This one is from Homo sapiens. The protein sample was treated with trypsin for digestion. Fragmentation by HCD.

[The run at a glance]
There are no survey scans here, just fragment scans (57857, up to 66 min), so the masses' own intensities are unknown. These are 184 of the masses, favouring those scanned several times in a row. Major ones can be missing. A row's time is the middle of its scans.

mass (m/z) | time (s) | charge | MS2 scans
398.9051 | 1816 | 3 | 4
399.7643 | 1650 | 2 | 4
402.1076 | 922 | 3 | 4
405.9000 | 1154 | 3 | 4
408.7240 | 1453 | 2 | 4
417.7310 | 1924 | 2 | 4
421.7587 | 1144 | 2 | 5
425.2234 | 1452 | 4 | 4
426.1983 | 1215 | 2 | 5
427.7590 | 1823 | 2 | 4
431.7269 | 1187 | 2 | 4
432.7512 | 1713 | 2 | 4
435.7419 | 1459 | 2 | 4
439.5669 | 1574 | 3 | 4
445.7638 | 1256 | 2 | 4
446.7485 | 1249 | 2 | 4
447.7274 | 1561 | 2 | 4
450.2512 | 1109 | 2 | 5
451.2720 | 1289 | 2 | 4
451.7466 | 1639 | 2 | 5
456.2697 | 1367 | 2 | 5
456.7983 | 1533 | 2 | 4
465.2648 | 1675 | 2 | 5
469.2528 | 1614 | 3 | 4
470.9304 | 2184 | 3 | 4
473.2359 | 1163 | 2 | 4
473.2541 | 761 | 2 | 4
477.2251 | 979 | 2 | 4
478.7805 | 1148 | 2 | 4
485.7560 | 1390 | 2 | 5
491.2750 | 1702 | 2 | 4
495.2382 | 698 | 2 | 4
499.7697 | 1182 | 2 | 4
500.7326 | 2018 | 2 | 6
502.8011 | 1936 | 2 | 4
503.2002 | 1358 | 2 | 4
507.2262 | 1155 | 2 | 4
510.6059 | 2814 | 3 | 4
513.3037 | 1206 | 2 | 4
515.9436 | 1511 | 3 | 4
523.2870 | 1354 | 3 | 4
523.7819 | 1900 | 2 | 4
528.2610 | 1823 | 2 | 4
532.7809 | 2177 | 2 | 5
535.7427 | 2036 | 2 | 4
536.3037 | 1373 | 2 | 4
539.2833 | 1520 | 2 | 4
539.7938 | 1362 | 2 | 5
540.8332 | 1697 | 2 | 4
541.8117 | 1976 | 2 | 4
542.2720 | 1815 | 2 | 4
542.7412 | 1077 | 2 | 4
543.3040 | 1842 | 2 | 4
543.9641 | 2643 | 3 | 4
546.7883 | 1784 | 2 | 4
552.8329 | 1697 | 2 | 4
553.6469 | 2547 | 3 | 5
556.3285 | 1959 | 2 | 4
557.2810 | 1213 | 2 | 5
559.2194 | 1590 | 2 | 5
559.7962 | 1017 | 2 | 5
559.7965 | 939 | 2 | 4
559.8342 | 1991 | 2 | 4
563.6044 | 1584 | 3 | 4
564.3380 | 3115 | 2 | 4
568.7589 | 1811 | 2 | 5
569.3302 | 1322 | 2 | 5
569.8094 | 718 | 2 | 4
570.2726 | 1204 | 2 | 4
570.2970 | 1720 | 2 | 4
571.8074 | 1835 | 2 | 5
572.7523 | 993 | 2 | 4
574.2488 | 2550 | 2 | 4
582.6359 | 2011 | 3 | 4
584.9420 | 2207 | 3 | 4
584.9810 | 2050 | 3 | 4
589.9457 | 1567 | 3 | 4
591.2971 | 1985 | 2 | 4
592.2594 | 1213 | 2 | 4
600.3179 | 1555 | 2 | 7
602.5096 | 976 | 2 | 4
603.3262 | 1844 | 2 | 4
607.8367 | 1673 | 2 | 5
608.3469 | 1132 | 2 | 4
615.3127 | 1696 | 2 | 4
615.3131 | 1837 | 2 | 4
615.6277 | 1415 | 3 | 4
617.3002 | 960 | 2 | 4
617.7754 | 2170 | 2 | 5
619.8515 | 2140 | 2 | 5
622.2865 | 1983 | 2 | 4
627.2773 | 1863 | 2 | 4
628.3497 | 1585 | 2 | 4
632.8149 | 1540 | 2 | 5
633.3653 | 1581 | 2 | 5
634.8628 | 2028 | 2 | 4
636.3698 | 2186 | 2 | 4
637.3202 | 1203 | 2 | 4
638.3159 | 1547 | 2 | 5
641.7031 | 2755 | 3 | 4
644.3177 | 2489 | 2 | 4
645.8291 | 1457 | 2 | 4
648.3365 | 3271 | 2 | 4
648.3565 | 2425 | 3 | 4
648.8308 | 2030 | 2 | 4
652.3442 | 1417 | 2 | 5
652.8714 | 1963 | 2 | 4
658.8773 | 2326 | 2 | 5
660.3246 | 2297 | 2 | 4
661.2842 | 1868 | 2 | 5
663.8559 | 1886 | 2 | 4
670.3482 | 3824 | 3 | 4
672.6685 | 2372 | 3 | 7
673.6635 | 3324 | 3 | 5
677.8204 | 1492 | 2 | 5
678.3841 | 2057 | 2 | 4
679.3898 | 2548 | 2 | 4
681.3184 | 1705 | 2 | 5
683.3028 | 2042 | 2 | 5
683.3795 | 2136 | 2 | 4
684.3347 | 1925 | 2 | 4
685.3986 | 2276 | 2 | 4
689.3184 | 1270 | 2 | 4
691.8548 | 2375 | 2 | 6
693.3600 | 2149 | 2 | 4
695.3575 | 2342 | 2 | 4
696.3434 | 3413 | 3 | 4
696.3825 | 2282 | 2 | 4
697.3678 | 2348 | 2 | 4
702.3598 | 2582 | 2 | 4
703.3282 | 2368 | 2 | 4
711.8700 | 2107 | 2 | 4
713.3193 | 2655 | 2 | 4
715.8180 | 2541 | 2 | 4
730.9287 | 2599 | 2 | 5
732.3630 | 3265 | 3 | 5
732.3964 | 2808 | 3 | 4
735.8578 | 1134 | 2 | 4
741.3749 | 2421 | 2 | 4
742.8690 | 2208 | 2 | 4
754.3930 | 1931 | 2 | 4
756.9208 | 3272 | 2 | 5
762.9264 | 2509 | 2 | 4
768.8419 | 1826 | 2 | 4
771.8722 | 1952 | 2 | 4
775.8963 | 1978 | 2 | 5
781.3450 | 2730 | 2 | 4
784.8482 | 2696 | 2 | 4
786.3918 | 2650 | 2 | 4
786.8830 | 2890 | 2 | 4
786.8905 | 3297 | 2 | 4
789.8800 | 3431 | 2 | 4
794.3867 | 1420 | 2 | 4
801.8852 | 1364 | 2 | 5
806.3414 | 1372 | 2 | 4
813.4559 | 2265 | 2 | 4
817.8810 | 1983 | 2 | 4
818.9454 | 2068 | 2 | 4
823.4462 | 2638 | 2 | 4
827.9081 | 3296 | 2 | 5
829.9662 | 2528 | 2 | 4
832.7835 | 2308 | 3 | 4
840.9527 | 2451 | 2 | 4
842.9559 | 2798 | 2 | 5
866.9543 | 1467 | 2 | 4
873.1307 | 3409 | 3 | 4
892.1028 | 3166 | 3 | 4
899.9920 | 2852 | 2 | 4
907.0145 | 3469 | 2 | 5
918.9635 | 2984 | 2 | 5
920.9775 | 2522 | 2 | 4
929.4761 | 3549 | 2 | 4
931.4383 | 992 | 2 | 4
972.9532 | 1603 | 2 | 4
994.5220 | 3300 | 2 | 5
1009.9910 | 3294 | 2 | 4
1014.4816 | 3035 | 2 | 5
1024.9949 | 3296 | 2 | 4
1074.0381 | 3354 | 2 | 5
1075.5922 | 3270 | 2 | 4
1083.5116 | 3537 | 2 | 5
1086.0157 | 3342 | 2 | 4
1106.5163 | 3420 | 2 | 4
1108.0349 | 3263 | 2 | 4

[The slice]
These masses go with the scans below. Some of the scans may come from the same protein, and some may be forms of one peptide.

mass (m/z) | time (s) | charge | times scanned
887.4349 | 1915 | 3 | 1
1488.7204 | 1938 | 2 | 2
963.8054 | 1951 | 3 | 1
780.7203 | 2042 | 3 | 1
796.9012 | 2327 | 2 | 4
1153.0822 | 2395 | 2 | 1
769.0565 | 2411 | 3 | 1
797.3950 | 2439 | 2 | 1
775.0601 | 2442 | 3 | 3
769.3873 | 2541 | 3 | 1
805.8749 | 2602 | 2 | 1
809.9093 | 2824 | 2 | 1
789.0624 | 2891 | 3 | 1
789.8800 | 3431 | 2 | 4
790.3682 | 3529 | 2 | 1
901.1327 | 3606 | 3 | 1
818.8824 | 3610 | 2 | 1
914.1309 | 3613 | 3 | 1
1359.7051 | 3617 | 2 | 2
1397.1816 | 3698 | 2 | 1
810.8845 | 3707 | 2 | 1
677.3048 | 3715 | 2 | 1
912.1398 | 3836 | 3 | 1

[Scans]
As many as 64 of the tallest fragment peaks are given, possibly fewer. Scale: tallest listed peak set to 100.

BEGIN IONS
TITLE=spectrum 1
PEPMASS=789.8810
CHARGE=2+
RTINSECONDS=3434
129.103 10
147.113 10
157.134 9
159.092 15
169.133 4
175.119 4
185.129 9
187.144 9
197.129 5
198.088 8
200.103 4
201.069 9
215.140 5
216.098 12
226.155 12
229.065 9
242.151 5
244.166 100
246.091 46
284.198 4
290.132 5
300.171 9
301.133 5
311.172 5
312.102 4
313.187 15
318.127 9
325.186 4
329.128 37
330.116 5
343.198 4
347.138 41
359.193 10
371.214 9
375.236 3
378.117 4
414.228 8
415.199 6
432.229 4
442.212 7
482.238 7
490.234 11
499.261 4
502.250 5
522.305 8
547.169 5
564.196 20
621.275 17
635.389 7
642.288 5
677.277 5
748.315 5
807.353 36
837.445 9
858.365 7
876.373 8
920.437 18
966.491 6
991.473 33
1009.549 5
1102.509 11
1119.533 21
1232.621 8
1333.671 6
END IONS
Leading candidate: MNTLQAIWMMDPK
Est. probability: 0.99
Also possible: none found
Source protein: Heat shock protein 75 kDa, mitochondrial (TRAP1, Q12931)
Peak annotations:
- 147.113: y1
- 244.166: y2
- 359.193: y3
- 490.234: y4
- 621.275: y5
- 807.353: y6
- 920.437: y7
- 991.473: y8
- 1119.533: y9
- 1232.621: y10
- 1333.671: y11
- 246.091: b2
- 347.138: b3
- 129.103: y1-H2O
- 226.155: y2-H2O
- 1102.509: y9-NH3
- 229.065: b2-NH3
- 329.128: b3-H2O
- 330.116: b3-NH3
- 442.212: b4-H2O
- 642.288: b6-NH3
- 157.134: internal AI-CO
- 185.129: internal AI
- 187.144: internal TL-CO
- 197.129: internal TL-H2O
- 198.088: internal NT-H2O
- 200.103: internal QA
- 215.140: internal TL
- 216.098: internal NT
- 242.151: internal LQ
- 290.132: internal WM-CO
- 300.171: internal IW
- 313.187: internal LQA
- 318.127: internal WM
- 325.186: internal TLQ-H2O
- 343.198: internal TLQ
- 378.117: internal MMD
- 502.250: internal AIWM
- 564.196: internal WMMD
- 159.092: Imm-W

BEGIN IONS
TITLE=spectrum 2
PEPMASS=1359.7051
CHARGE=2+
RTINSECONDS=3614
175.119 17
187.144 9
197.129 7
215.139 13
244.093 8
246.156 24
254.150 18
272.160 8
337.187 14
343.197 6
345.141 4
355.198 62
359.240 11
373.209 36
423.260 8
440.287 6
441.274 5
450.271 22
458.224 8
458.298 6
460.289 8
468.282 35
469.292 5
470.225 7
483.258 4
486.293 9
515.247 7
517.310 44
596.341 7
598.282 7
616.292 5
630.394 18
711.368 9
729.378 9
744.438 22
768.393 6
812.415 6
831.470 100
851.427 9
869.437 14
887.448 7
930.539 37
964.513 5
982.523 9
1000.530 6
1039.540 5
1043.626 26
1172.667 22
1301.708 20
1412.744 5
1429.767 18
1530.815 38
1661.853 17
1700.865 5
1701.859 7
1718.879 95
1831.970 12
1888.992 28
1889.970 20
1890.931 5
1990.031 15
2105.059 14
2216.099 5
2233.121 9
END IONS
Leading candidate: GTITIQDTGIGMTQEELVSNLGTIAR
Est. probability: 0.99
Also possible: none found
Source protein: Heat shock protein 75 kDa, mitochondrial (TRAP1, Q12931)
Peak annotations:
- 175.119: y1
- 246.156: y2
- 359.240: y3
- 460.289: y4
- 517.310: y5
- 630.394: y6
- 744.438: y7
- 831.470: y8
- 930.539: y9
- 1043.626: y10
- 1172.667: y11
- 1301.708: y12
- 1429.767: y13
- 1530.815: y14
- 1661.853: y15
- 1718.879: y16
- 1831.970: y17
- 1888.992: y18
- 1990.031: y19
- 2105.059: y20
- 2233.121: y21
- 272.160: b3
- 373.209: b4
- 486.293: b5
- 729.378: b7
- 887.448: b9
- 1000.530: b10
- 1412.744: y13-NH3
- 1700.865: y16-H2O
- 1701.859: y16-NH3
- 851.427: y16-NH3²⁺
- 2216.099: y21-NH3
- 254.150: b3-H2O
- 355.198: b4-H2O
- 468.282: b5-H2O
- 596.341: b6-H2O
- 711.368: b7-H2O
- 812.415: b8-H2O
- 869.437: b9-H2O
- 982.523: b10-H2O
- 1039.540: b11-H2O
- 458.298: a5
- 187.144: internal TI-CO
- 197.129: internal TI-H2O
- 215.139: internal TI
- 244.093: internal QD
- 343.197: internal TIQ
- 345.141: internal QDT
- 458.224: internal TIQD

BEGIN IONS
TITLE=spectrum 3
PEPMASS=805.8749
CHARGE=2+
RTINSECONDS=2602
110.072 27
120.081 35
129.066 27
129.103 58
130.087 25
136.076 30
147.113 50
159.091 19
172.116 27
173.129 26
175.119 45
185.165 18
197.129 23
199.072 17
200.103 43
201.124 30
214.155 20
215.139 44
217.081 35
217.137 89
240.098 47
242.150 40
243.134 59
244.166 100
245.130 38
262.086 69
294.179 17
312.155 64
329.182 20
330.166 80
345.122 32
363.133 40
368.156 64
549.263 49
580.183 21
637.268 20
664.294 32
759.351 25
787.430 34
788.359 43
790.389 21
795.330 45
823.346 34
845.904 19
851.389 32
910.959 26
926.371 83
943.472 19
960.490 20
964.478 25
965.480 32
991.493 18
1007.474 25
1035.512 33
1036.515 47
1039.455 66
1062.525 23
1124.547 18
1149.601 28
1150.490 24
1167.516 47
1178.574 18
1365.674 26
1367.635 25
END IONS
Leading candidate: M(ox)NTLQAIWMM(ox)DPK
Est. probability: 0.55
Also possible: M(ox)NTLQAIWM(ox)MDPK (confidence 0.45)
The peaks do not settle the modification site.
Source protein: Heat shock protein 75 kDa, mitochondrial (TRAP1, Q12931)
Peak annotations, assuming the first:
- 147.113: y1
- 244.166: y2
- 637.268: y5
- 823.346: y6
- 1007.474: y8
- 262.086: b2
- 363.133: b3
- 129.103: y1-H2O
- 130.087: y1-NH3
- 759.351: y6-CH4SO
- 943.472: y8-CH4SO
- 345.122: b3-H2O
- 159.091: Imm-W

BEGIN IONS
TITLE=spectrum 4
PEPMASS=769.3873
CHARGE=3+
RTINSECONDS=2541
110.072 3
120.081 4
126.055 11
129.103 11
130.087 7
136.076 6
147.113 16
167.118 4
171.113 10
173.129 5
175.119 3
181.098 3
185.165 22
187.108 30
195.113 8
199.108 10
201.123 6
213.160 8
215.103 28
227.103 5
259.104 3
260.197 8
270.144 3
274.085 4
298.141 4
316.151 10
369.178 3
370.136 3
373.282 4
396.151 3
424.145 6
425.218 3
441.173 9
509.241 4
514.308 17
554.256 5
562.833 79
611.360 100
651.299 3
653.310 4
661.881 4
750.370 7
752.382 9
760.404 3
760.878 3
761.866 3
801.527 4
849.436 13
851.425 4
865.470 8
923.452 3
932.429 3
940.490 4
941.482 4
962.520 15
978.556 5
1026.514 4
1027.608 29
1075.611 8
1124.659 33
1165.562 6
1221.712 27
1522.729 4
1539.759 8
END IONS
Leading candidate: LVSDGQALPEMEIHLQTN(-nh3)AEK
Est. probability: 0.15
Also possible: LVSDGQ(-nh3)ALPEMEIHLQTNAEK (confidence 0.10); LVSDGQALPEMEIHLQ(-nh3)TNAEK (confidence 0.10); another sequence or form (confidence 0.65)
The peaks do not settle the modification site.
Source protein: Heat shock protein 75 kDa, mitochondrial (TRAP1, Q12931), if the peptide is right
Peak annotations, assuming the first:
- 147.113: y1
- 923.452: y8
- 1522.729: y13
- 761.866: y13²⁺
- 213.160: b2
- 760.878: b14²⁺
- 129.103: y1-H2O
- 130.087: y1-NH3
- 185.165: a2
- 110.072: Imm-H

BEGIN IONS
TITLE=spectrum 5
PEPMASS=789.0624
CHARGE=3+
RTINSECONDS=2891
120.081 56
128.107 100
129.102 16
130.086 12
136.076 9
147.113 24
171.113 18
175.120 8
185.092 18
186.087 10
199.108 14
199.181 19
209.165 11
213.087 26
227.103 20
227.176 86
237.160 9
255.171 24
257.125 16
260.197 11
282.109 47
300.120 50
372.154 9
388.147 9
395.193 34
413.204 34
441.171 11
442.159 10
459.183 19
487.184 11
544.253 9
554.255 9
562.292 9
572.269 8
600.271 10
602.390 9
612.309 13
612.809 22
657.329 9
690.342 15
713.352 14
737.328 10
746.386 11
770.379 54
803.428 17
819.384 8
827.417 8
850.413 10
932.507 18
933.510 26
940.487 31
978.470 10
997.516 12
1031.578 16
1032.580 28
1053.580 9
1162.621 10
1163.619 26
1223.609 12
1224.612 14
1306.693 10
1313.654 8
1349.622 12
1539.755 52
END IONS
Leading candidate: (ac)-LVSDGQALPEMEIHLQTNAEK
Est. probability: 0.85
Also possible: another sequence or form (confidence 0.15)
Source protein: Heat shock protein 75 kDa, mitochondrial (TRAP1, Q12931)
Peak annotations:
- 147.113: y1
- 562.292: y5
- 690.342: y6
- 803.428: y7
- 940.487: y8
- 1053.580: y9
- 1313.654: y11
- 657.329: y11²⁺
- 1539.755: y13
- 770.379: y13²⁺
- 255.171: b2
- 713.352: b7
- 129.102: y1-H2O
- 130.086: y1-NH3
- 237.160: b2-H2O
- 128.107: a1
- 227.176: a2
- 257.125: internal GQA
- 372.154: internal DGQA
- 388.147: internal SDGQ
- 487.184: internal PEME
- 600.271: internal PEMEI
- 737.328: internal PEMEIH

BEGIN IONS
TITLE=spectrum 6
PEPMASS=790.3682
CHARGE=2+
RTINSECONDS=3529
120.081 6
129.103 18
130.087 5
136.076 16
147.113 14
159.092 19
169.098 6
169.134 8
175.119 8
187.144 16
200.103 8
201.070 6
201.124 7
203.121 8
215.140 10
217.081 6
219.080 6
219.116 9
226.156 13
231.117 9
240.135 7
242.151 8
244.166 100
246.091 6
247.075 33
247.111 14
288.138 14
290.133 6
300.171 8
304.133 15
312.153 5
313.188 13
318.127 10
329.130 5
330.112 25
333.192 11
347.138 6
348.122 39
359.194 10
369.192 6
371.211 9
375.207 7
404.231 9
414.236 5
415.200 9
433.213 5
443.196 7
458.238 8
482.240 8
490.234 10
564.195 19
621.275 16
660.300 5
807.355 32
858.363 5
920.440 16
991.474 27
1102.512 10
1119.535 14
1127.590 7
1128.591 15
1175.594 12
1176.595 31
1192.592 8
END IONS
Against scan 1, the neutral mass is about 0.97 Da heavier. Recurring here: scan 1's y2, y3, y4, y5, y6, y7, y8 and y9. Shifted by that mass: that scan's b3 to 348.122.
Leading candidate: MN(deam)TLQAIWMMDPK
Est. probability: 0.95
Also possible: none found
Source protein: Heat shock protein 75 kDa, mitochondrial (TRAP1, Q12931)
Peak annotations:
- 147.113: y1
- 244.166: y2
- 359.194: y3
- 490.234: y4
- 621.275: y5
- 807.355: y6
- 920.440: y7
- 991.474: y8
- 1119.535: y9
- 247.075: b2
- 348.122: b3
- 660.300: b6
- 129.103: y1-H2O
- 130.087: y1-NH3
- 226.156: y2-H2O
- 1102.512: y9-NH3
- 330.112: b3-H2O
- 443.196: b4-H2O
- 219.080: a2
- 187.144: internal TL-CO
- 200.103: internal QA
- 215.140: internal TL
- 217.081: internal N(deam)T
- 242.151: internal LQ
- 290.133: internal WM-CO
- 300.171: internal IW
- 313.188: internal LQA
- 318.127: internal WM
- 371.211: internal AIW
- 414.236: internal TLQA
- 564.195: internal WMMD
- 159.092: Imm-W

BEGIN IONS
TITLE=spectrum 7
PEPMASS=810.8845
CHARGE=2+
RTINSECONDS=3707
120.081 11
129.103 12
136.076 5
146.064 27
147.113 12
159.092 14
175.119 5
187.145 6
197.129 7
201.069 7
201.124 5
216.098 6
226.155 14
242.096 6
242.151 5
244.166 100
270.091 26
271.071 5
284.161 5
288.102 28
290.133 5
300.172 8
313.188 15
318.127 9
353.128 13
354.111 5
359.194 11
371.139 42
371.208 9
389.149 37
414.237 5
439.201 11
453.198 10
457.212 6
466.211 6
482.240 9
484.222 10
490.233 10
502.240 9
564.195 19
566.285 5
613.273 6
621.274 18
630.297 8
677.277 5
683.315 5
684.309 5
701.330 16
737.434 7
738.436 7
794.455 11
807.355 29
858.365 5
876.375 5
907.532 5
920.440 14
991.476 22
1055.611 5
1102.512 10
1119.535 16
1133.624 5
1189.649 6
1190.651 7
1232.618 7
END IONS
Compared with scan 1, the neutral mass is about 42.01 Da heavier. The peaks in common include that scan's y3, y4, y5, y6, y7, y8, y9 and y10. Moved by the same mass: that scan's b2 to 288.102, b3 to 389.149.
Leading candidate: (+26)-M(ox)NTLQAIWMMDPK
Est. probability: 0.80
Also possible: another sequence or form (confidence 0.20)
Source protein: Heat shock protein 75 kDa, mitochondrial (TRAP1, Q12931), if the peptide is right
Peak annotations:
- 147.113: y1
- 244.166: y2
- 359.194: y3
- 490.233: y4
- 621.274: y5
- 807.355: y6
- 920.440: y7
- 991.476: y8
- 1119.535: y9
- 1232.618: y10
- 288.102: b2
- 389.149: b3
- 630.297: b5
- 701.330: b6
- 129.103: y1-H2O
- 226.155: y2-H2O
- 1102.512: y9-NH3
- 270.091: b2-H2O
- 371.139: b3-H2O
- 484.222: b4-H2O
- 683.315: b6-H2O
- 684.309: b6-NH3
- 146.064: a1
- 216.098: internal NT
- 242.151: internal LQ
- 290.133: internal WM-CO
- 300.172: internal IW
- 313.188: internal LQA
- 318.127: internal WM
- 371.208: internal AIW
- 414.237: internal TLQA
- 564.195: internal WMMD
- 159.092: Imm-W

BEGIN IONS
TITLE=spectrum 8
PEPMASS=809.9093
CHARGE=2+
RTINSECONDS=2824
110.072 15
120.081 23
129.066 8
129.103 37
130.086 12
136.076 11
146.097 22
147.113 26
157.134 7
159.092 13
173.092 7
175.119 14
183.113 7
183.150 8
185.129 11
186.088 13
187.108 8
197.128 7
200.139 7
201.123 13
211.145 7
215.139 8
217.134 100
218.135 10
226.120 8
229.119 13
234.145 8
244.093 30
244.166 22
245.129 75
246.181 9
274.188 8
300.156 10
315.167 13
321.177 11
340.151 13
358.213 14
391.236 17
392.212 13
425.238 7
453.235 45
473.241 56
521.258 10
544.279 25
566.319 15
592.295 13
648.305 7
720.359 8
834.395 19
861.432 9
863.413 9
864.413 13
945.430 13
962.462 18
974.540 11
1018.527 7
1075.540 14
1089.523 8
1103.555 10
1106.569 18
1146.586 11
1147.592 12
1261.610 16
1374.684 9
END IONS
Leading candidate: (+26)-AFLDALQNQAEASSK
Est. probability: 0.90
Also possible: none found
Source protein: Heat shock protein 75 kDa, mitochondrial (TRAP1, Q12931)
Peak annotations:
- 147.113: y1
- 234.145: y2
- 321.177: y3
- 392.212: y4
- 521.258: y5
- 592.295: y6
- 720.359: y7
- 834.395: y8
- 962.462: y9
- 1075.540: y10
- 1146.586: y11
- 1261.610: y12
- 1374.684: y13
- 245.129: b2
- 358.213: b3
- 473.241: b4
- 544.279: b5
- 129.103: y1-H2O
- 130.086: y1-NH3
- 945.430: y9-NH3
- 217.134: a2
- 157.134: internal AL-CO
- 185.129: internal AL
- 201.123: internal LD-CO
- 229.119: internal LD
- 300.156: internal LDA
- 120.081: Imm-F
- 218.135: a2 13C
- 1147.592: y11 13C

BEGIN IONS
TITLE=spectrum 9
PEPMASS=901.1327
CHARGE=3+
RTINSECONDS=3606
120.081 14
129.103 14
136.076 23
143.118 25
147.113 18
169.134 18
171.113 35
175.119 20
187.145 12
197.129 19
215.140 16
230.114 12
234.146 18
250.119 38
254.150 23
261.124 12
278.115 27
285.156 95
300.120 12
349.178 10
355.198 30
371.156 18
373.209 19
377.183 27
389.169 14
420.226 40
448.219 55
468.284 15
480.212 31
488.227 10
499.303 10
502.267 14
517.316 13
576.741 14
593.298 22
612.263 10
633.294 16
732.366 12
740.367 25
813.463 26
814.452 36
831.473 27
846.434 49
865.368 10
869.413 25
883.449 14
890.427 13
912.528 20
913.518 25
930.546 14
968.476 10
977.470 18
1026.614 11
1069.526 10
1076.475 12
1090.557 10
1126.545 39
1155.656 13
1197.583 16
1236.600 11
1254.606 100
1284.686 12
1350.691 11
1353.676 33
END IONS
Leading candidate: unidentified

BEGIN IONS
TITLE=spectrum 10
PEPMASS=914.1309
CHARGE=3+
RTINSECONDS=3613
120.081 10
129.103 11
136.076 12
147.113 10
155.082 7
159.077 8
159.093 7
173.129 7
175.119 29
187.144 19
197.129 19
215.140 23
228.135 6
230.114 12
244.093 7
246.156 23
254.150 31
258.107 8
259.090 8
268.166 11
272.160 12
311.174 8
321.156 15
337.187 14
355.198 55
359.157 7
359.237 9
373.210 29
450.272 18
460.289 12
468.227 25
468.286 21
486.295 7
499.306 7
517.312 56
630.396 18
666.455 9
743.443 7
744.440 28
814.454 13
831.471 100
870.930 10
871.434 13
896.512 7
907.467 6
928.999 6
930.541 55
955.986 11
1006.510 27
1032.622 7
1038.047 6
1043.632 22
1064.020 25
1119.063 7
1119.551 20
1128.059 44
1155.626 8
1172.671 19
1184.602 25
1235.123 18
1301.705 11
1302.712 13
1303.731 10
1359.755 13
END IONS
Compared with scan 2, this peptide measures about 21.98 Da heavier. Recurring here: scan 2's y4, y5, y6, y7, y8, y9, y10 and y11.
Leading candidate: GTITIQDTGIGMTQEELVSNLGTIAR with a sodium ion in place of a proton (+21.982 Da) (unlocalised)
Est. probability: 0.90
Also possible: none found
Source protein: Heat shock protein 75 kDa, mitochondrial (TRAP1, Q12931)
Peak annotations:
- 175.119: y1
- 246.156: y2
- 359.237: y3
- 460.289: y4
- 517.312: y5
- 630.396: y6
- 744.440: y7
- 831.471: y8
- 930.541: y9
- 1043.632: y10
- 1172.671: y11
- 870.930: y16²⁺
- 955.986: y18²⁺
- 1006.510: y19²⁺
- 1064.020: y20²⁺
- 1128.059: y21²⁺
- 1184.602: y22²⁺
- 1235.123: y23²⁺
- 159.077: b2
- 272.160: b3
- 373.210: b4
- 486.295: b5
- 499.306: y5-H2O
- 814.454: y8-NH3
- 1155.626: y11-NH3
- 1119.063: y21-H2O²⁺
- 1119.551: y21-NH3²⁺
- 254.150: b3-H2O
- 355.198: b4-H2O
- 468.286: b5-H2O
- 187.144: internal TI-CO
- 197.129: internal TI-H2O
- 215.140: internal TI
- 228.135: internal NL
- 230.114: internal TQ
- 244.093: internal QD
- 871.434: y16²⁺ 13C

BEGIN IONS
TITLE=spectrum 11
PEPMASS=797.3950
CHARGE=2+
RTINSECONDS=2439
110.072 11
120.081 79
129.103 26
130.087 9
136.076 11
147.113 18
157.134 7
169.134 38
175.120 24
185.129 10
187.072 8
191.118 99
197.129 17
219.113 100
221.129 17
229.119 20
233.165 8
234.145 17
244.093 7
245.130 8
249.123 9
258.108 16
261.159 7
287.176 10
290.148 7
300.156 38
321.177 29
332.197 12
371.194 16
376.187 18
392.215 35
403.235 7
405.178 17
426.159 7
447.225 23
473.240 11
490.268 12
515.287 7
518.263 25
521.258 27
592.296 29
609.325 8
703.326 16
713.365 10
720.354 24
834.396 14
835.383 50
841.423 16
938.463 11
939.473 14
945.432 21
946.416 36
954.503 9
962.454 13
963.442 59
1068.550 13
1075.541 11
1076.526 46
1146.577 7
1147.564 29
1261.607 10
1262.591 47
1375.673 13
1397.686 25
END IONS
Compared with scan 8, the neutral mass is about 25.03 Da lighter. Shared peaks include that scan's y1, y2, y3, y4, y5, y6 and y7.
Leading candidate: AFLDALQN(deam)QAEASSK
Est. probability: 0.98
Also possible: none found
Source protein: Heat shock protein 75 kDa, mitochondrial (TRAP1, Q12931)
Peak annotations:
- 147.113: y1
- 234.145: y2
- 321.177: y3
- 392.215: y4
- 521.258: y5
- 592.296: y6
- 720.354: y7
- 835.383: y8
- 963.442: y9
- 1076.526: y10
- 1147.564: y11
- 1262.591: y12
- 1375.673: y13
- 219.113: b2
- 332.197: b3
- 447.225: b4
- 518.263: b5
- 129.103: y1-H2O
- 130.087: y1-NH3
- 703.326: y7-NH3
- 945.432: y9-H2O
- 946.416: y9-NH3
- 191.118: a2
- 490.268: a5
- 157.134: internal AL-CO
- 185.129: internal AL
- 187.072: internal DA
- 229.119: internal LD
- 233.165: internal FL-CO
- 244.093: internal QN(deam)
- 261.159: internal FL
- 300.156: internal LDA
- 376.187: internal FLD
- 120.081: Imm-F

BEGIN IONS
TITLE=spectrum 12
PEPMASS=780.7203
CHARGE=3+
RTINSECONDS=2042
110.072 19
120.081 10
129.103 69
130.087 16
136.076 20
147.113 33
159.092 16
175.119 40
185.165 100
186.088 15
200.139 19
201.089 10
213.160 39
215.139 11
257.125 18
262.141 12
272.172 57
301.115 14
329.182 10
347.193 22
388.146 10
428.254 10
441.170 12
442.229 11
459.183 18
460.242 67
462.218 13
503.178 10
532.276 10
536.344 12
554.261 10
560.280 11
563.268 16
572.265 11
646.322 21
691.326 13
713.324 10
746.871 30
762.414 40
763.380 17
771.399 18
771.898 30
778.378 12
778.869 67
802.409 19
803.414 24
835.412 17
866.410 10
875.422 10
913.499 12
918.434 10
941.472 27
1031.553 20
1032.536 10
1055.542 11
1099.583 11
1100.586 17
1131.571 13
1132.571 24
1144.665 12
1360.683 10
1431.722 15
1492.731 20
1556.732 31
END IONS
Leading candidate: LVSDGQALPEM(ox)EIHLQTN(deam)AEK
Est. probability: 0.90
Also possible: none found
Source protein: Heat shock protein 75 kDa, mitochondrial (TRAP1, Q12931)
Peak annotations:
- 147.113: y1
- 347.193: y3
- 462.218: y4
- 563.268: y5
- 691.326: y6
- 941.472: y8
- 1556.732: y13
- 778.869: y13²⁺
- 835.412: y14²⁺
- 213.160: b2
- 129.103: y1-H2O
- 130.087: y1-NH3
- 329.182: y3-H2O
- 1492.731: y13-CH4SO
- 746.871: y13-CH4SO²⁺
- 803.414: y14-CH4SO²⁺
- 185.165: a2
- 257.125: internal GQA
- 301.115: internal DGQ
- 388.146: internal SDGQ
- 503.178: internal PEM(ox)E
- 110.072: Imm-H

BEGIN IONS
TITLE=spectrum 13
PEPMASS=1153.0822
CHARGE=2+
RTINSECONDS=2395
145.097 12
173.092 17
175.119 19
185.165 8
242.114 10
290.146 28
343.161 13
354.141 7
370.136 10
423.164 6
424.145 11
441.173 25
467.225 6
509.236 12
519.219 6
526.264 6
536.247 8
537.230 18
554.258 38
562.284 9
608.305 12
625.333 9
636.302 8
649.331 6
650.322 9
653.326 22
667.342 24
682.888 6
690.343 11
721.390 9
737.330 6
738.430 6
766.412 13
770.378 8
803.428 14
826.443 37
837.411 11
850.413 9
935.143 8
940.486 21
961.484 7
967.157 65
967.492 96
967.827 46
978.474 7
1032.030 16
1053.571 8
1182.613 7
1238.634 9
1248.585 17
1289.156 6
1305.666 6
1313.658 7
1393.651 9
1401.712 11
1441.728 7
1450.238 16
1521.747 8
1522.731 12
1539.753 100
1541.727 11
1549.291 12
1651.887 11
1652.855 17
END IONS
Leading candidate: LVSD(-h2o)GQALPEMEIHLQTNAEK
Est. probability: 0.25
Also possible: LVS(-h2o)DGQALPEMEIHLQTNAEK (confidence 0.10); another sequence or form (confidence 0.65)
The peaks do not settle the modification site.
Source protein: Heat shock protein 75 kDa, mitochondrial (TRAP1, Q12931), if the peptide is right
Peak annotations, assuming the first:
- 562.284: y5
- 690.343: y6
- 803.428: y7
- 940.486: y8
- 1053.571: y9
- 1182.613: y10
- 1313.658: y11
- 1539.753: y13
- 770.378: y13²⁺
- 653.326: b7
- 766.412: b8
- 1521.747: y13-H2O
- 1522.731: y13-NH3
- 636.302: b7-NH3
- 185.165: a2
- 625.333: a7
- 354.141: internal D(-h2o)GQA
- 370.136: internal SD(-h2o)GQ
- 737.330: internal PEMEIH

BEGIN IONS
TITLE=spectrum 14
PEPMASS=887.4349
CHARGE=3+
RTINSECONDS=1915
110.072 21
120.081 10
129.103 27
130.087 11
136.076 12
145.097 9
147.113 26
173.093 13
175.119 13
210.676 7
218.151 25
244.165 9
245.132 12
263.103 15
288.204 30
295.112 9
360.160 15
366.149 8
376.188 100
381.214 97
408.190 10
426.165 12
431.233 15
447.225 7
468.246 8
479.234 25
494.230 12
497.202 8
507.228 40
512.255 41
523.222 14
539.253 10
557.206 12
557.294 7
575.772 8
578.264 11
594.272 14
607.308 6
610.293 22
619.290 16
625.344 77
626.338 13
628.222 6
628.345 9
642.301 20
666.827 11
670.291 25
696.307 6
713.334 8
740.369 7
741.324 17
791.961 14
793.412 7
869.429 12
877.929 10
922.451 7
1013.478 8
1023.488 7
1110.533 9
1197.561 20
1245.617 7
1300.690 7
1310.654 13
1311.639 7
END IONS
Leading candidate: TAEDKEEPLHSIISSTESVQGSTSK
Est. probability: 0.99
Also possible: none found
Source protein: Heat shock protein 75 kDa, mitochondrial (TRAP1, Q12931)
Peak annotations:
- 147.113: y1
- 607.308: y6
- 793.412: y8
- 922.451: y9
- 1023.488: y10
- 512.255: y10²⁺
- 1110.533: y11
- 1197.561: y12
- 1310.654: y13
- 173.093: b2
- 1013.478: b9
- 575.772: b10²⁺
- 619.290: b11²⁺
- 129.103: y1-H2O
- 130.087: y1-NH3
- 610.293: b11-H2O²⁺
- 666.827: b12-H2O²⁺
- 145.097: a2
- 110.072: Imm-H

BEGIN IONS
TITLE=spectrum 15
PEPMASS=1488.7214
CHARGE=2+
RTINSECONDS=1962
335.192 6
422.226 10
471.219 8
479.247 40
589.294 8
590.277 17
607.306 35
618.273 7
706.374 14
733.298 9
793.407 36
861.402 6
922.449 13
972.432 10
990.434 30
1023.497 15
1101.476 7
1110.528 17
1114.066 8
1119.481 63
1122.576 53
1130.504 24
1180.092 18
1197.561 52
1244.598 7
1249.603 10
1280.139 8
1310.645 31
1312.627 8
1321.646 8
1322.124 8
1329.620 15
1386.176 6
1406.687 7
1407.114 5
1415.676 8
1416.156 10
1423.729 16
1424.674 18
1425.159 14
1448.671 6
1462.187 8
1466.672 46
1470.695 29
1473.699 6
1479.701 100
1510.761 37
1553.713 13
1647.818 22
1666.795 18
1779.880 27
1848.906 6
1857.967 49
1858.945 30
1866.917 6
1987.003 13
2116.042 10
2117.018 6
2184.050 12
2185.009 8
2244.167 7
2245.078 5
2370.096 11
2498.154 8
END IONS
Relative to scan 14, the neutral mass is about 316.15 Da heavier. The peaks in common include scan 14's y6, y8, y9, y10, y11, y12 and y13. Moved by the same mass: that scan's b9 to 1329.620 (b12 here).
Leading candidate: STQTAEDKEEPLHSIISSTESVQGSTSK
Est. probability: 0.99
Also possible: none found
Source protein: Heat shock protein 75 kDa, mitochondrial (TRAP1, Q12931)
Peak annotations:
- 335.192: y3
- 422.226: y4
- 479.247: y5
- 607.306: y6
- 706.374: y7
- 793.407: y8
- 922.449: y9
- 1023.497: y10
- 1110.528: y11
- 1197.561: y12
- 1310.645: y13
- 1423.729: y14
- 1510.761: y15
- 1647.818: y16
- 1857.967: y18
- 1987.003: y19
- 2116.042: y20
- 1122.576: y21²⁺
- 1180.092: y22²⁺
- 1244.598: y23²⁺
- 1280.139: y24²⁺
- 618.273: b6
- 733.298: b7
- 861.402: b8
- 990.434: b9
- 1119.481: b10
- 1329.620: b12
- 1466.672: b13
- 1553.713: b14
- 1666.795: b15
- 1779.880: b16
- 1866.917: b17
- 2184.050: b20
- 1249.603: b23²⁺
- 1415.676: b27²⁺
- 589.294: y6-H2O
- 590.277: y6-NH3
- 1406.687: y14-NH3
- 1114.066: y21-NH3²⁺
- 1322.124: y25-NH3²⁺
- 1386.176: y26-NH3²⁺
- 471.219: b5-H2O
- 972.432: b9-H2O
- 1101.476: b10-H2O
- 1448.671: b13-H2O
- 1848.906: b17-H2O
- 1312.627: b25-H2O²⁺
- 1479.701: precursor-H2O²⁺

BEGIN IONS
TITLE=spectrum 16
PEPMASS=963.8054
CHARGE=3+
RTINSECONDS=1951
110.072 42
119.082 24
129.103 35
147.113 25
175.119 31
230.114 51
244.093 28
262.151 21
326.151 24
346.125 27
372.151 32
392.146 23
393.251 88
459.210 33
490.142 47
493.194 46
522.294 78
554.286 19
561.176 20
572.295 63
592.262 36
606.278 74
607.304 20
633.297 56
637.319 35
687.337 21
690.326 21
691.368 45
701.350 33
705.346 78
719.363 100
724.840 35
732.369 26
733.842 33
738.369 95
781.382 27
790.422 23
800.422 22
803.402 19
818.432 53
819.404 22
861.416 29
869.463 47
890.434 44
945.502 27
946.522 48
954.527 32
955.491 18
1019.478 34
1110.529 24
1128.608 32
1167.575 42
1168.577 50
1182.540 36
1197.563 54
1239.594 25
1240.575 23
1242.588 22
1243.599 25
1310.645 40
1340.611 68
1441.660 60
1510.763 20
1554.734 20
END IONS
Against scan 15, the neutral mass is about 87.03 Da lighter. Recurring here: that scan's y6, y11, y12, y13 and y15. Shifted by that mass: that scan's b12 to 1242.588 (b11 here).
Leading candidate: TQTAEDKEEPLHSIISSTESVQGSTSK
Est. probability: 0.90
Also possible: none found
Source protein: Heat shock protein 75 kDa, mitochondrial (TRAP1, Q12931)
Peak annotations:
- 147.113: y1
- 607.304: y6
- 1110.529: y11
- 1197.563: y12
- 1310.645: y13
- 1510.763: y15
- 230.114: b2
- 1242.588: b11
- 690.326: b12²⁺
- 733.842: b13²⁺
- 129.103: y1-H2O
- 724.840: b13-H2O²⁺
- 781.382: b14-H2O²⁺
- 110.072: Imm-H
- 1243.599: b11 13C

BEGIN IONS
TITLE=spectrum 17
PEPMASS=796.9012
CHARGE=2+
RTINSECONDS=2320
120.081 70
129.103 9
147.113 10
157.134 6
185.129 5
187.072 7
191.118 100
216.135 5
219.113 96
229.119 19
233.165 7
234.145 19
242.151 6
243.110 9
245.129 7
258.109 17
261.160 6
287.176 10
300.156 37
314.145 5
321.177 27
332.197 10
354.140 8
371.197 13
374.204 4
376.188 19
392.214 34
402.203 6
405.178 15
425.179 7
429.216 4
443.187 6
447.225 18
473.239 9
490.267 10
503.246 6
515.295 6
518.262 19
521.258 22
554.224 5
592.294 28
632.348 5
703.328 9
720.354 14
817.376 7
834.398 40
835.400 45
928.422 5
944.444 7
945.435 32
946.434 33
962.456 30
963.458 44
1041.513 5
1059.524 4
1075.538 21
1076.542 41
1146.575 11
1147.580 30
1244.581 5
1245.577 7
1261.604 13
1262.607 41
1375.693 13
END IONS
Relative to scan 11, this peptide measures about 0.99 Da lighter. Shared peaks include scan 11's b5, y1, y2, y3, y4, y5, y6 and y7. Shifted by that mass: scan 11's y8 to 834.398, y9 to 962.456, y10 to 1075.538, y11 to 1146.575, y12 to 1261.604.
Leading candidate: AFLDALQNQAEASSK
Est. probability: 0.99
Also possible: none found
Source protein: Heat shock protein 75 kDa, mitochondrial (TRAP1, Q12931)
Peak annotations:
- 147.113: y1
- 234.145: y2
- 321.177: y3
- 392.214: y4
- 521.258: y5
- 592.294: y6
- 720.354: y7
- 834.398: y8
- 962.456: y9
- 1075.538: y10
- 1146.575: y11
- 1261.604: y12
- 219.113: b2
- 332.197: b3
- 447.225: b4
- 518.262: b5
- 129.103: y1-H2O
- 216.135: y2-H2O
- 374.204: y4-H2O
- 503.246: y5-H2O
- 703.328: y7-NH3
- 817.376: y8-NH3
- 944.444: y9-H2O
- 945.435: y9-NH3
- 1244.581: y12-NH3
- 429.216: b4-H2O
- 191.118: a2
- 490.267: a5
- 157.134: internal AL-CO
- 185.129: internal AL
- 187.072: internal DA
- 229.119: internal LD
- 233.165: internal FL-CO
- 242.151: internal LQ
- 243.110: internal QN
- 261.160: internal FL
- 300.156: internal LDA
- 314.145: internal NQA
- 376.188: internal FLD
- 443.187: internal NQAE
- 120.081: Imm-F
- 946.434: y9-NH3 13C
- 1245.577: y12-NH3 13C

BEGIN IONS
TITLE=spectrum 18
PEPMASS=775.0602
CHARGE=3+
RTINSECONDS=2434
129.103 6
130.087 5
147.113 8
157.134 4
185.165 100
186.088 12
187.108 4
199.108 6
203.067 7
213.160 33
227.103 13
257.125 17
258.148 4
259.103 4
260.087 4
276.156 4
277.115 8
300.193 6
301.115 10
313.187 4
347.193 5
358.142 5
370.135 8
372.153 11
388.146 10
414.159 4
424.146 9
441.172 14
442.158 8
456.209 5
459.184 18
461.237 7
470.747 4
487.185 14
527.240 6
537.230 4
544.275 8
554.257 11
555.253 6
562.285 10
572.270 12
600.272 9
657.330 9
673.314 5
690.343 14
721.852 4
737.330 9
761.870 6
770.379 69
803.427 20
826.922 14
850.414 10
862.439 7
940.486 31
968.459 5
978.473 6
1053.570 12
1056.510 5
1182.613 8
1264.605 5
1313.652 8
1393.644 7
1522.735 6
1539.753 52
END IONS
Against scan 5, the neutral mass is about 42.01 Da lighter. The peaks in common include that scan's y6, y7, y8, y9, y11, y11²⁺, y13 and y13²⁺. Moved by the same mass: scan 5's b2 to 213.160.
Leading candidate: LVSDGQALPEMEIHLQTNAEK
Est. probability: 0.99
Also possible: none found
Source protein: Heat shock protein 75 kDa, mitochondrial (TRAP1, Q12931)
Peak annotations:
- 147.113: y1
- 276.156: y2
- 347.193: y3
- 461.237: y4
- 562.285: y5
- 690.343: y6
- 803.427: y7
- 940.486: y8
- 470.747: y8²⁺
- 1053.570: y9
- 1182.613: y10
- 1313.652: y11
- 657.330: y11²⁺
- 721.852: y12²⁺
- 1539.753: y13
- 770.379: y13²⁺
- 826.922: y14²⁺
- 862.439: y15²⁺
- 213.160: b2
- 300.193: b3
- 129.103: y1-H2O
- 130.087: y1-NH3
- 258.148: y2-H2O
- 544.275: y5-H2O
- 673.314: y6-NH3
- 1522.735: y13-NH3
- 761.870: y13-NH3²⁺
- 185.165: a2
- 186.088: internal GQ
- 187.108: internal VS
- 199.108: internal PE-CO
- 203.067: internal SD
- 227.103: internal PE
- 257.125: internal GQA
- 260.087: internal SDG
- 301.115: internal DGQ
- 313.187: internal QAL
- 358.142: internal PEM
- 372.153: internal DGQA
- 388.146: internal SDGQ
- 487.185: internal PEME
- 600.272: internal PEMEI
- 737.330: internal PEMEIH

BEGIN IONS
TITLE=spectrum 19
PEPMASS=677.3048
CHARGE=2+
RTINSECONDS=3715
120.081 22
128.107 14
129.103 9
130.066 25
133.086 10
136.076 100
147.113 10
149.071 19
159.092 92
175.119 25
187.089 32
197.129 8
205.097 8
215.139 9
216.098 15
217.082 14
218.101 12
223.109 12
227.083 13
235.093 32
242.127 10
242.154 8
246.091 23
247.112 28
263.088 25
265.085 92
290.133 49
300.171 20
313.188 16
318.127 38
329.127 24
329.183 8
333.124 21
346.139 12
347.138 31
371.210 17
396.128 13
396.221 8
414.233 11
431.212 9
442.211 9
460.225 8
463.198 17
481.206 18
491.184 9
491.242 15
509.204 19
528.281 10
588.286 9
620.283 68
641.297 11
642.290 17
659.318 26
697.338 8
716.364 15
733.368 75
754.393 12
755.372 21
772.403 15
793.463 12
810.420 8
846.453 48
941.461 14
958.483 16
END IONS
Against scan 1, this peptide measures about 225.15 Da lighter. The peaks in common include that scan's b2 and b3. Shifted by that mass: that scan's y4 to 265.085 (y2 here), y5 to 396.128 (y3 here).
Leading candidate: MNTLQAIWMMD
Est. probability: 0.99
Also possible: none found
Source protein: Heat shock protein 75 kDa, mitochondrial (TRAP1, Q12931)
Peak annotations:
- 265.085: y2
- 396.128: y3
- 246.091: b2
- 347.138: b3
- 460.225: b4
- 588.286: b5
- 659.318: b6
- 772.403: b7
- 958.483: b8
- 329.127: b3-H2O
- 442.211: b4-H2O
- 642.290: b6-NH3
- 754.393: b7-H2O
- 755.372: b7-NH3
- 941.461: b8-NH3
- 313.188: internal LQA
- 329.183: internal NTL
- 371.210: internal AIW
- 414.233: internal TLQA
- 431.212: internal IWM
- 159.092: Imm-W

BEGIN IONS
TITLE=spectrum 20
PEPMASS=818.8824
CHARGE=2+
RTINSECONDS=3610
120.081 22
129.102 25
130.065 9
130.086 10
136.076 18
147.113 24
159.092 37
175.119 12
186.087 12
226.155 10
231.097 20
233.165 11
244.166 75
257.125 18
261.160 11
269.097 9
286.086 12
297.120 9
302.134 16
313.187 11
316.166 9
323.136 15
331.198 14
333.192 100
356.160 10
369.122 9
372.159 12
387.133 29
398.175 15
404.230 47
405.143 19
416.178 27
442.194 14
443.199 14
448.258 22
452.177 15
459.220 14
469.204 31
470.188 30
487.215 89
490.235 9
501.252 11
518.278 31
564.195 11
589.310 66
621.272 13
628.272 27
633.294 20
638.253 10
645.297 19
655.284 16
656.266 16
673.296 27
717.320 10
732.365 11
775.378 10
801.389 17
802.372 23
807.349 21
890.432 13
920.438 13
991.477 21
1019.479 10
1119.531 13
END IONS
Relative to scan 1, the neutral mass is about 58.00 Da heavier. The peaks in common include scan 1's y1, y2, y4, y5, y6, y7, y8 and y9. Moved by the same mass: scan 1's b3 to 405.143.
Leading candidate: (ac)-M(ox)NTLQAIWMMDPK
Est. probability: 0.80
Also possible: another sequence or form (confidence 0.20)
Source protein: Heat shock protein 75 kDa, mitochondrial (TRAP1, Q12931), if the peptide is right
Peak annotations:
- 147.113: y1
- 244.166: y2
- 490.235: y4
- 621.272: y5
- 807.349: y6
- 920.438: y7
- 991.477: y8
- 1119.531: y9
- 405.143: b3
- 717.320: b6
- 129.102: y1-H2O
- 130.086: y1-NH3
- 226.155: y2-H2O
- 286.086: b2-H2O
- 387.133: b3-H2O
- 628.272: b5-H2O
- 313.187: internal LQA
- 564.195: internal WMMD
- 159.092: Imm-W

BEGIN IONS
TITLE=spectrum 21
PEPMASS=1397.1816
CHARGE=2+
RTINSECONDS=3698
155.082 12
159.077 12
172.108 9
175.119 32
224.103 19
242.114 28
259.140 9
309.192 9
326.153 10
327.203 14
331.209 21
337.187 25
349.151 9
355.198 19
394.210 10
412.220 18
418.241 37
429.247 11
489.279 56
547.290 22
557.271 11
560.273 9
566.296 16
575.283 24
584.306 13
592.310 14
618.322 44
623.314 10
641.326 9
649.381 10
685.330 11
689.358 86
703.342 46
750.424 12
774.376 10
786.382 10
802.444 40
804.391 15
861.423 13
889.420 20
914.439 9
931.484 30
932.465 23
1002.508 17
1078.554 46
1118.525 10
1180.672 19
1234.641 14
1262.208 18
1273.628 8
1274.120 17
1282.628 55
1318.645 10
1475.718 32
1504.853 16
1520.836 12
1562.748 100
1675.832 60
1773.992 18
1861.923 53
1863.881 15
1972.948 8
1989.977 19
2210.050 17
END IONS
Leading candidate: SAAPGSLGYQWLSD(-h2o)GSGVFEIAEASGVR
Est. probability: 0.60
Also possible: SAAPGSLGYQWLSDGS(-h2o)GVFEIAEASGVR (confidence 0.25)
The peaks do not settle the modification site.
Source protein: Heat shock protein 75 kDa, mitochondrial (TRAP1, Q12931)
Peak annotations, assuming the first:
- 175.119: y1
- 331.209: y3
- 418.241: y4
- 489.279: y5
- 618.322: y6
- 689.358: y7
- 802.444: y8
- 931.484: y9
- 1078.554: y10
- 1234.641: y12
- 1475.718: y15
- 1562.748: y16
- 1675.832: y17
- 1861.923: y18
- 1989.977: y19
- 2210.050: y21
- 1282.628: y25²⁺
- 159.077: b2
- 584.306: b7
- 641.326: b8
- 804.391: b9
- 1118.525: b11
- 1318.645: b13
- 1972.948: y19-NH3
- 1273.628: y25-H2O²⁺
- 1274.120: y25-NH3²⁺
- 566.296: b7-H2O
- 623.314: b8-H2O
- 786.382: b9-H2O
- 914.439: b10-H2O
- 155.082: internal PG
- 224.103: internal PGS-H2O
- 242.114: internal PGS
- 349.151: internal GYQ
- 355.198: internal PGSL
- 412.220: internal PGSLG
- 575.283: internal PGSLGY

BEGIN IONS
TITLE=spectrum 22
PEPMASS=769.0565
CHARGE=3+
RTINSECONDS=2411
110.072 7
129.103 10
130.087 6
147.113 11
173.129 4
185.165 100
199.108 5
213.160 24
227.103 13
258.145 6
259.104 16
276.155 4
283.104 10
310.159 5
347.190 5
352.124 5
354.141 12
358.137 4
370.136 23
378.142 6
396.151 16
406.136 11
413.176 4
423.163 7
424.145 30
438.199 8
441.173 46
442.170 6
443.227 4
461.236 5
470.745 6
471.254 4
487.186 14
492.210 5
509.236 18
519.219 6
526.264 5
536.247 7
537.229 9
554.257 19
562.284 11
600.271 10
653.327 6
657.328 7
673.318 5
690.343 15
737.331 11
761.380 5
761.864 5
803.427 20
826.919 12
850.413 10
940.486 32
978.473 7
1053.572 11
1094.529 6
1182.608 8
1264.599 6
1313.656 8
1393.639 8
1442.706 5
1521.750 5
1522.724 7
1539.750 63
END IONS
Compared with scan 18, the neutral mass is about 18.01 Da lighter. Shared peaks include scan 18's y8, y8²⁺, y9, y10, y11, y11²⁺, y13 and y14²⁺.
Leading candidate: LVSD(-h2o)GQALPEMEIHLQTNAEK
Est. probability: 0.60
Also possible: LVS(-h2o)DGQALPEMEIHLQTNAEK (confidence 0.25); another sequence or form (confidence 0.15)
The peaks do not settle the modification site.
Source protein: Heat shock protein 75 kDa, mitochondrial (TRAP1, Q12931)
Peak annotations, assuming the first:
- 147.113: y1
- 276.155: y2
- 347.190: y3
- 461.236: y4
- 562.284: y5
- 690.343: y6
- 803.427: y7
- 940.486: y8
- 470.745: y8²⁺
- 1053.572: y9
- 1182.608: y10
- 1313.656: y11
- 657.328: y11²⁺
- 1442.706: y12
- 1539.750: y13
- 826.919: y14²⁺
- 213.160: b2
- 653.327: b7
- 129.103: y1-H2O
- 130.087: y1-NH3
- 258.145: y2-H2O
- 443.227: y4-H2O
- 673.318: y6-NH3
- 1521.750: y13-H2O
- 1522.724: y13-NH3
- 761.380: y13-H2O²⁺
- 761.864: y13-NH3²⁺
- 185.165: a2
- 199.108: internal PE-CO
- 227.103: internal PE
- 283.104: internal D(-h2o)GQ
- 354.141: internal D(-h2o)GQA
- 370.136: internal SD(-h2o)GQ
- 487.186: internal PEME
- 600.271: internal PEMEI
- 737.331: internal PEMEIH
- 110.072: Imm-H

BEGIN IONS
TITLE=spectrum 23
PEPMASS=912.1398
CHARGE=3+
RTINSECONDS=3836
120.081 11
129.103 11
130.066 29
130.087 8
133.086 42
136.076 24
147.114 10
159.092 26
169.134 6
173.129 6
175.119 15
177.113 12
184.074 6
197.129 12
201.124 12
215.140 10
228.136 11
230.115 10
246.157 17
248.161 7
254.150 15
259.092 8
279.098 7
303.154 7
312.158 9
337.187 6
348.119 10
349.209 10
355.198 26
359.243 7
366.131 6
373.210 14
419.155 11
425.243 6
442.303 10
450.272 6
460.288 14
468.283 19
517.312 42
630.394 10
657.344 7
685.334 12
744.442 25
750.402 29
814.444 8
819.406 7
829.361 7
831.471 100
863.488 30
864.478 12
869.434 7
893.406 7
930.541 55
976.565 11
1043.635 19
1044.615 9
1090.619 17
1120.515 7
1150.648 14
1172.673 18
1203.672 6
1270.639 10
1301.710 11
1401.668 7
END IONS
Against scan 2, the neutral mass is about 16.00 Da heavier. Recurring here: that scan's y5, y6, y7, y8, y9, y10, y11 and y12.
Leading candidate: GTITIQDTGIGM(ox)TQEELVSNLGTIAR
Est. probability: 0.99
Also possible: none found
Source protein: Heat shock protein 75 kDa, mitochondrial (TRAP1, Q12931)
Peak annotations:
- 175.119: y1
- 246.157: y2
- 359.243: y3
- 460.288: y4
- 517.312: y5
- 630.394: y6
- 744.442: y7
- 831.471: y8
- 930.541: y9
- 1043.635: y10
- 1172.673: y11
- 1301.710: y12
- 373.210: b4
- 814.444: y8-NH3
- 254.150: b3-H2O
- 355.198: b4-H2O
- 468.283: b5-H2O
- 869.434: b9-H2O
- 197.129: internal TI-H2O
- 215.140: internal TI
- 228.136: internal NL
- 230.115: internal TQ
- 259.092: internal EE
Apparently also in the isolation window: KISIPVDISDSDMMLNIINSSITTK (3+), giving y1 147.114, y2 248.161, y3 349.209, b4 442.303, y7 750.402, y8 863.488, y9 976.565, y10 1090.619

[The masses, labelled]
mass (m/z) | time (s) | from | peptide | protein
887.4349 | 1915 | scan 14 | TAEDKEEPLHSIISSTESVQGSTSK | TRAP1
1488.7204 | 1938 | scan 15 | STQTAEDKEEPLHSIISSTESVQGSTSK | TRAP1
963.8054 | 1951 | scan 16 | TQTAEDKEEPLHSIISSTESVQGSTSK | TRAP1
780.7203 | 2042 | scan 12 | LVSDGQALPEM(ox)EIHLQTN(deam)AEK | TRAP1
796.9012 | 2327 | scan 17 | AFLDALQNQAEASSK | TRAP1
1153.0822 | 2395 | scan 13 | LVSD(-h2o)GQALPEMEIHLQTNAEK (only a guess) | TRAP1, if the peptide is right
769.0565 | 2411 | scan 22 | LVSD(-h2o)GQALPEMEIHLQTNAEK (site uncertain) | TRAP1
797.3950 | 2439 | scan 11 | AFLDALQN(deam)QAEASSK | TRAP1
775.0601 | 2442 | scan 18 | LVSDGQALPEMEIHLQTNAEK | TRAP1
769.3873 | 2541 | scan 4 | LVSDGQALPEMEIHLQTN(-nh3)AEK (only a guess) | TRAP1, if the peptide is right
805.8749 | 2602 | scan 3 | M(ox)NTLQAIWMM(ox)DPK (site uncertain) | TRAP1
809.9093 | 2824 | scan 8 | (+26)-AFLDALQNQAEASSK | TRAP1
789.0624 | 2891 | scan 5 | (ac)-LVSDGQALPEMEIHLQTNAEK | TRAP1
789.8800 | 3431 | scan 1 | MNTLQAIWMMDPK | TRAP1
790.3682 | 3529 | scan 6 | MN(deam)TLQAIWMMDPK | TRAP1
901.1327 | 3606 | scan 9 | unlabelled | -
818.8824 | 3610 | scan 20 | (ac)-M(ox)NTLQAIWMMDPK (uncertain) | TRAP1, if the peptide is right
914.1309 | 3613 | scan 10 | GTITIQDTGIGMTQEELVSNLGTIAR plus a sodium ion in place of a proton (+21.982 Da), site not determined | TRAP1
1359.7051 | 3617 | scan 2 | GTITIQDTGIGMTQEELVSNLGTIAR | TRAP1
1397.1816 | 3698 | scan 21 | SAAPGSLGYQWLSD(-h2o)GSGVFEIAEASGVR (site uncertain) | TRAP1
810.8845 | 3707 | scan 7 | (+26)-M(ox)NTLQAIWMMDPK (uncertain) | TRAP1, if the peptide is right
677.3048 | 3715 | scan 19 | MNTLQAIWMMD | TRAP1
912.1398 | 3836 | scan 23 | GTITIQDTGIGM(ox)TQEELVSNLGTIAR | TRAP1

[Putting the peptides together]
- Scans 1, 2, 3, 5, 6, 8, 10, 11, 12, 14, 15, 16, 17, 18, 19, 21, 22 and 23: 9 peptides of Heat shock protein 75 kDa, mitochondrial (TRAP1, Q12931). These scans cover residues 60-87, 131-177, 182-196, 221-248 and 292-304 of its 704 residues. Scans 4, 7, 13 and 20 may belong here too.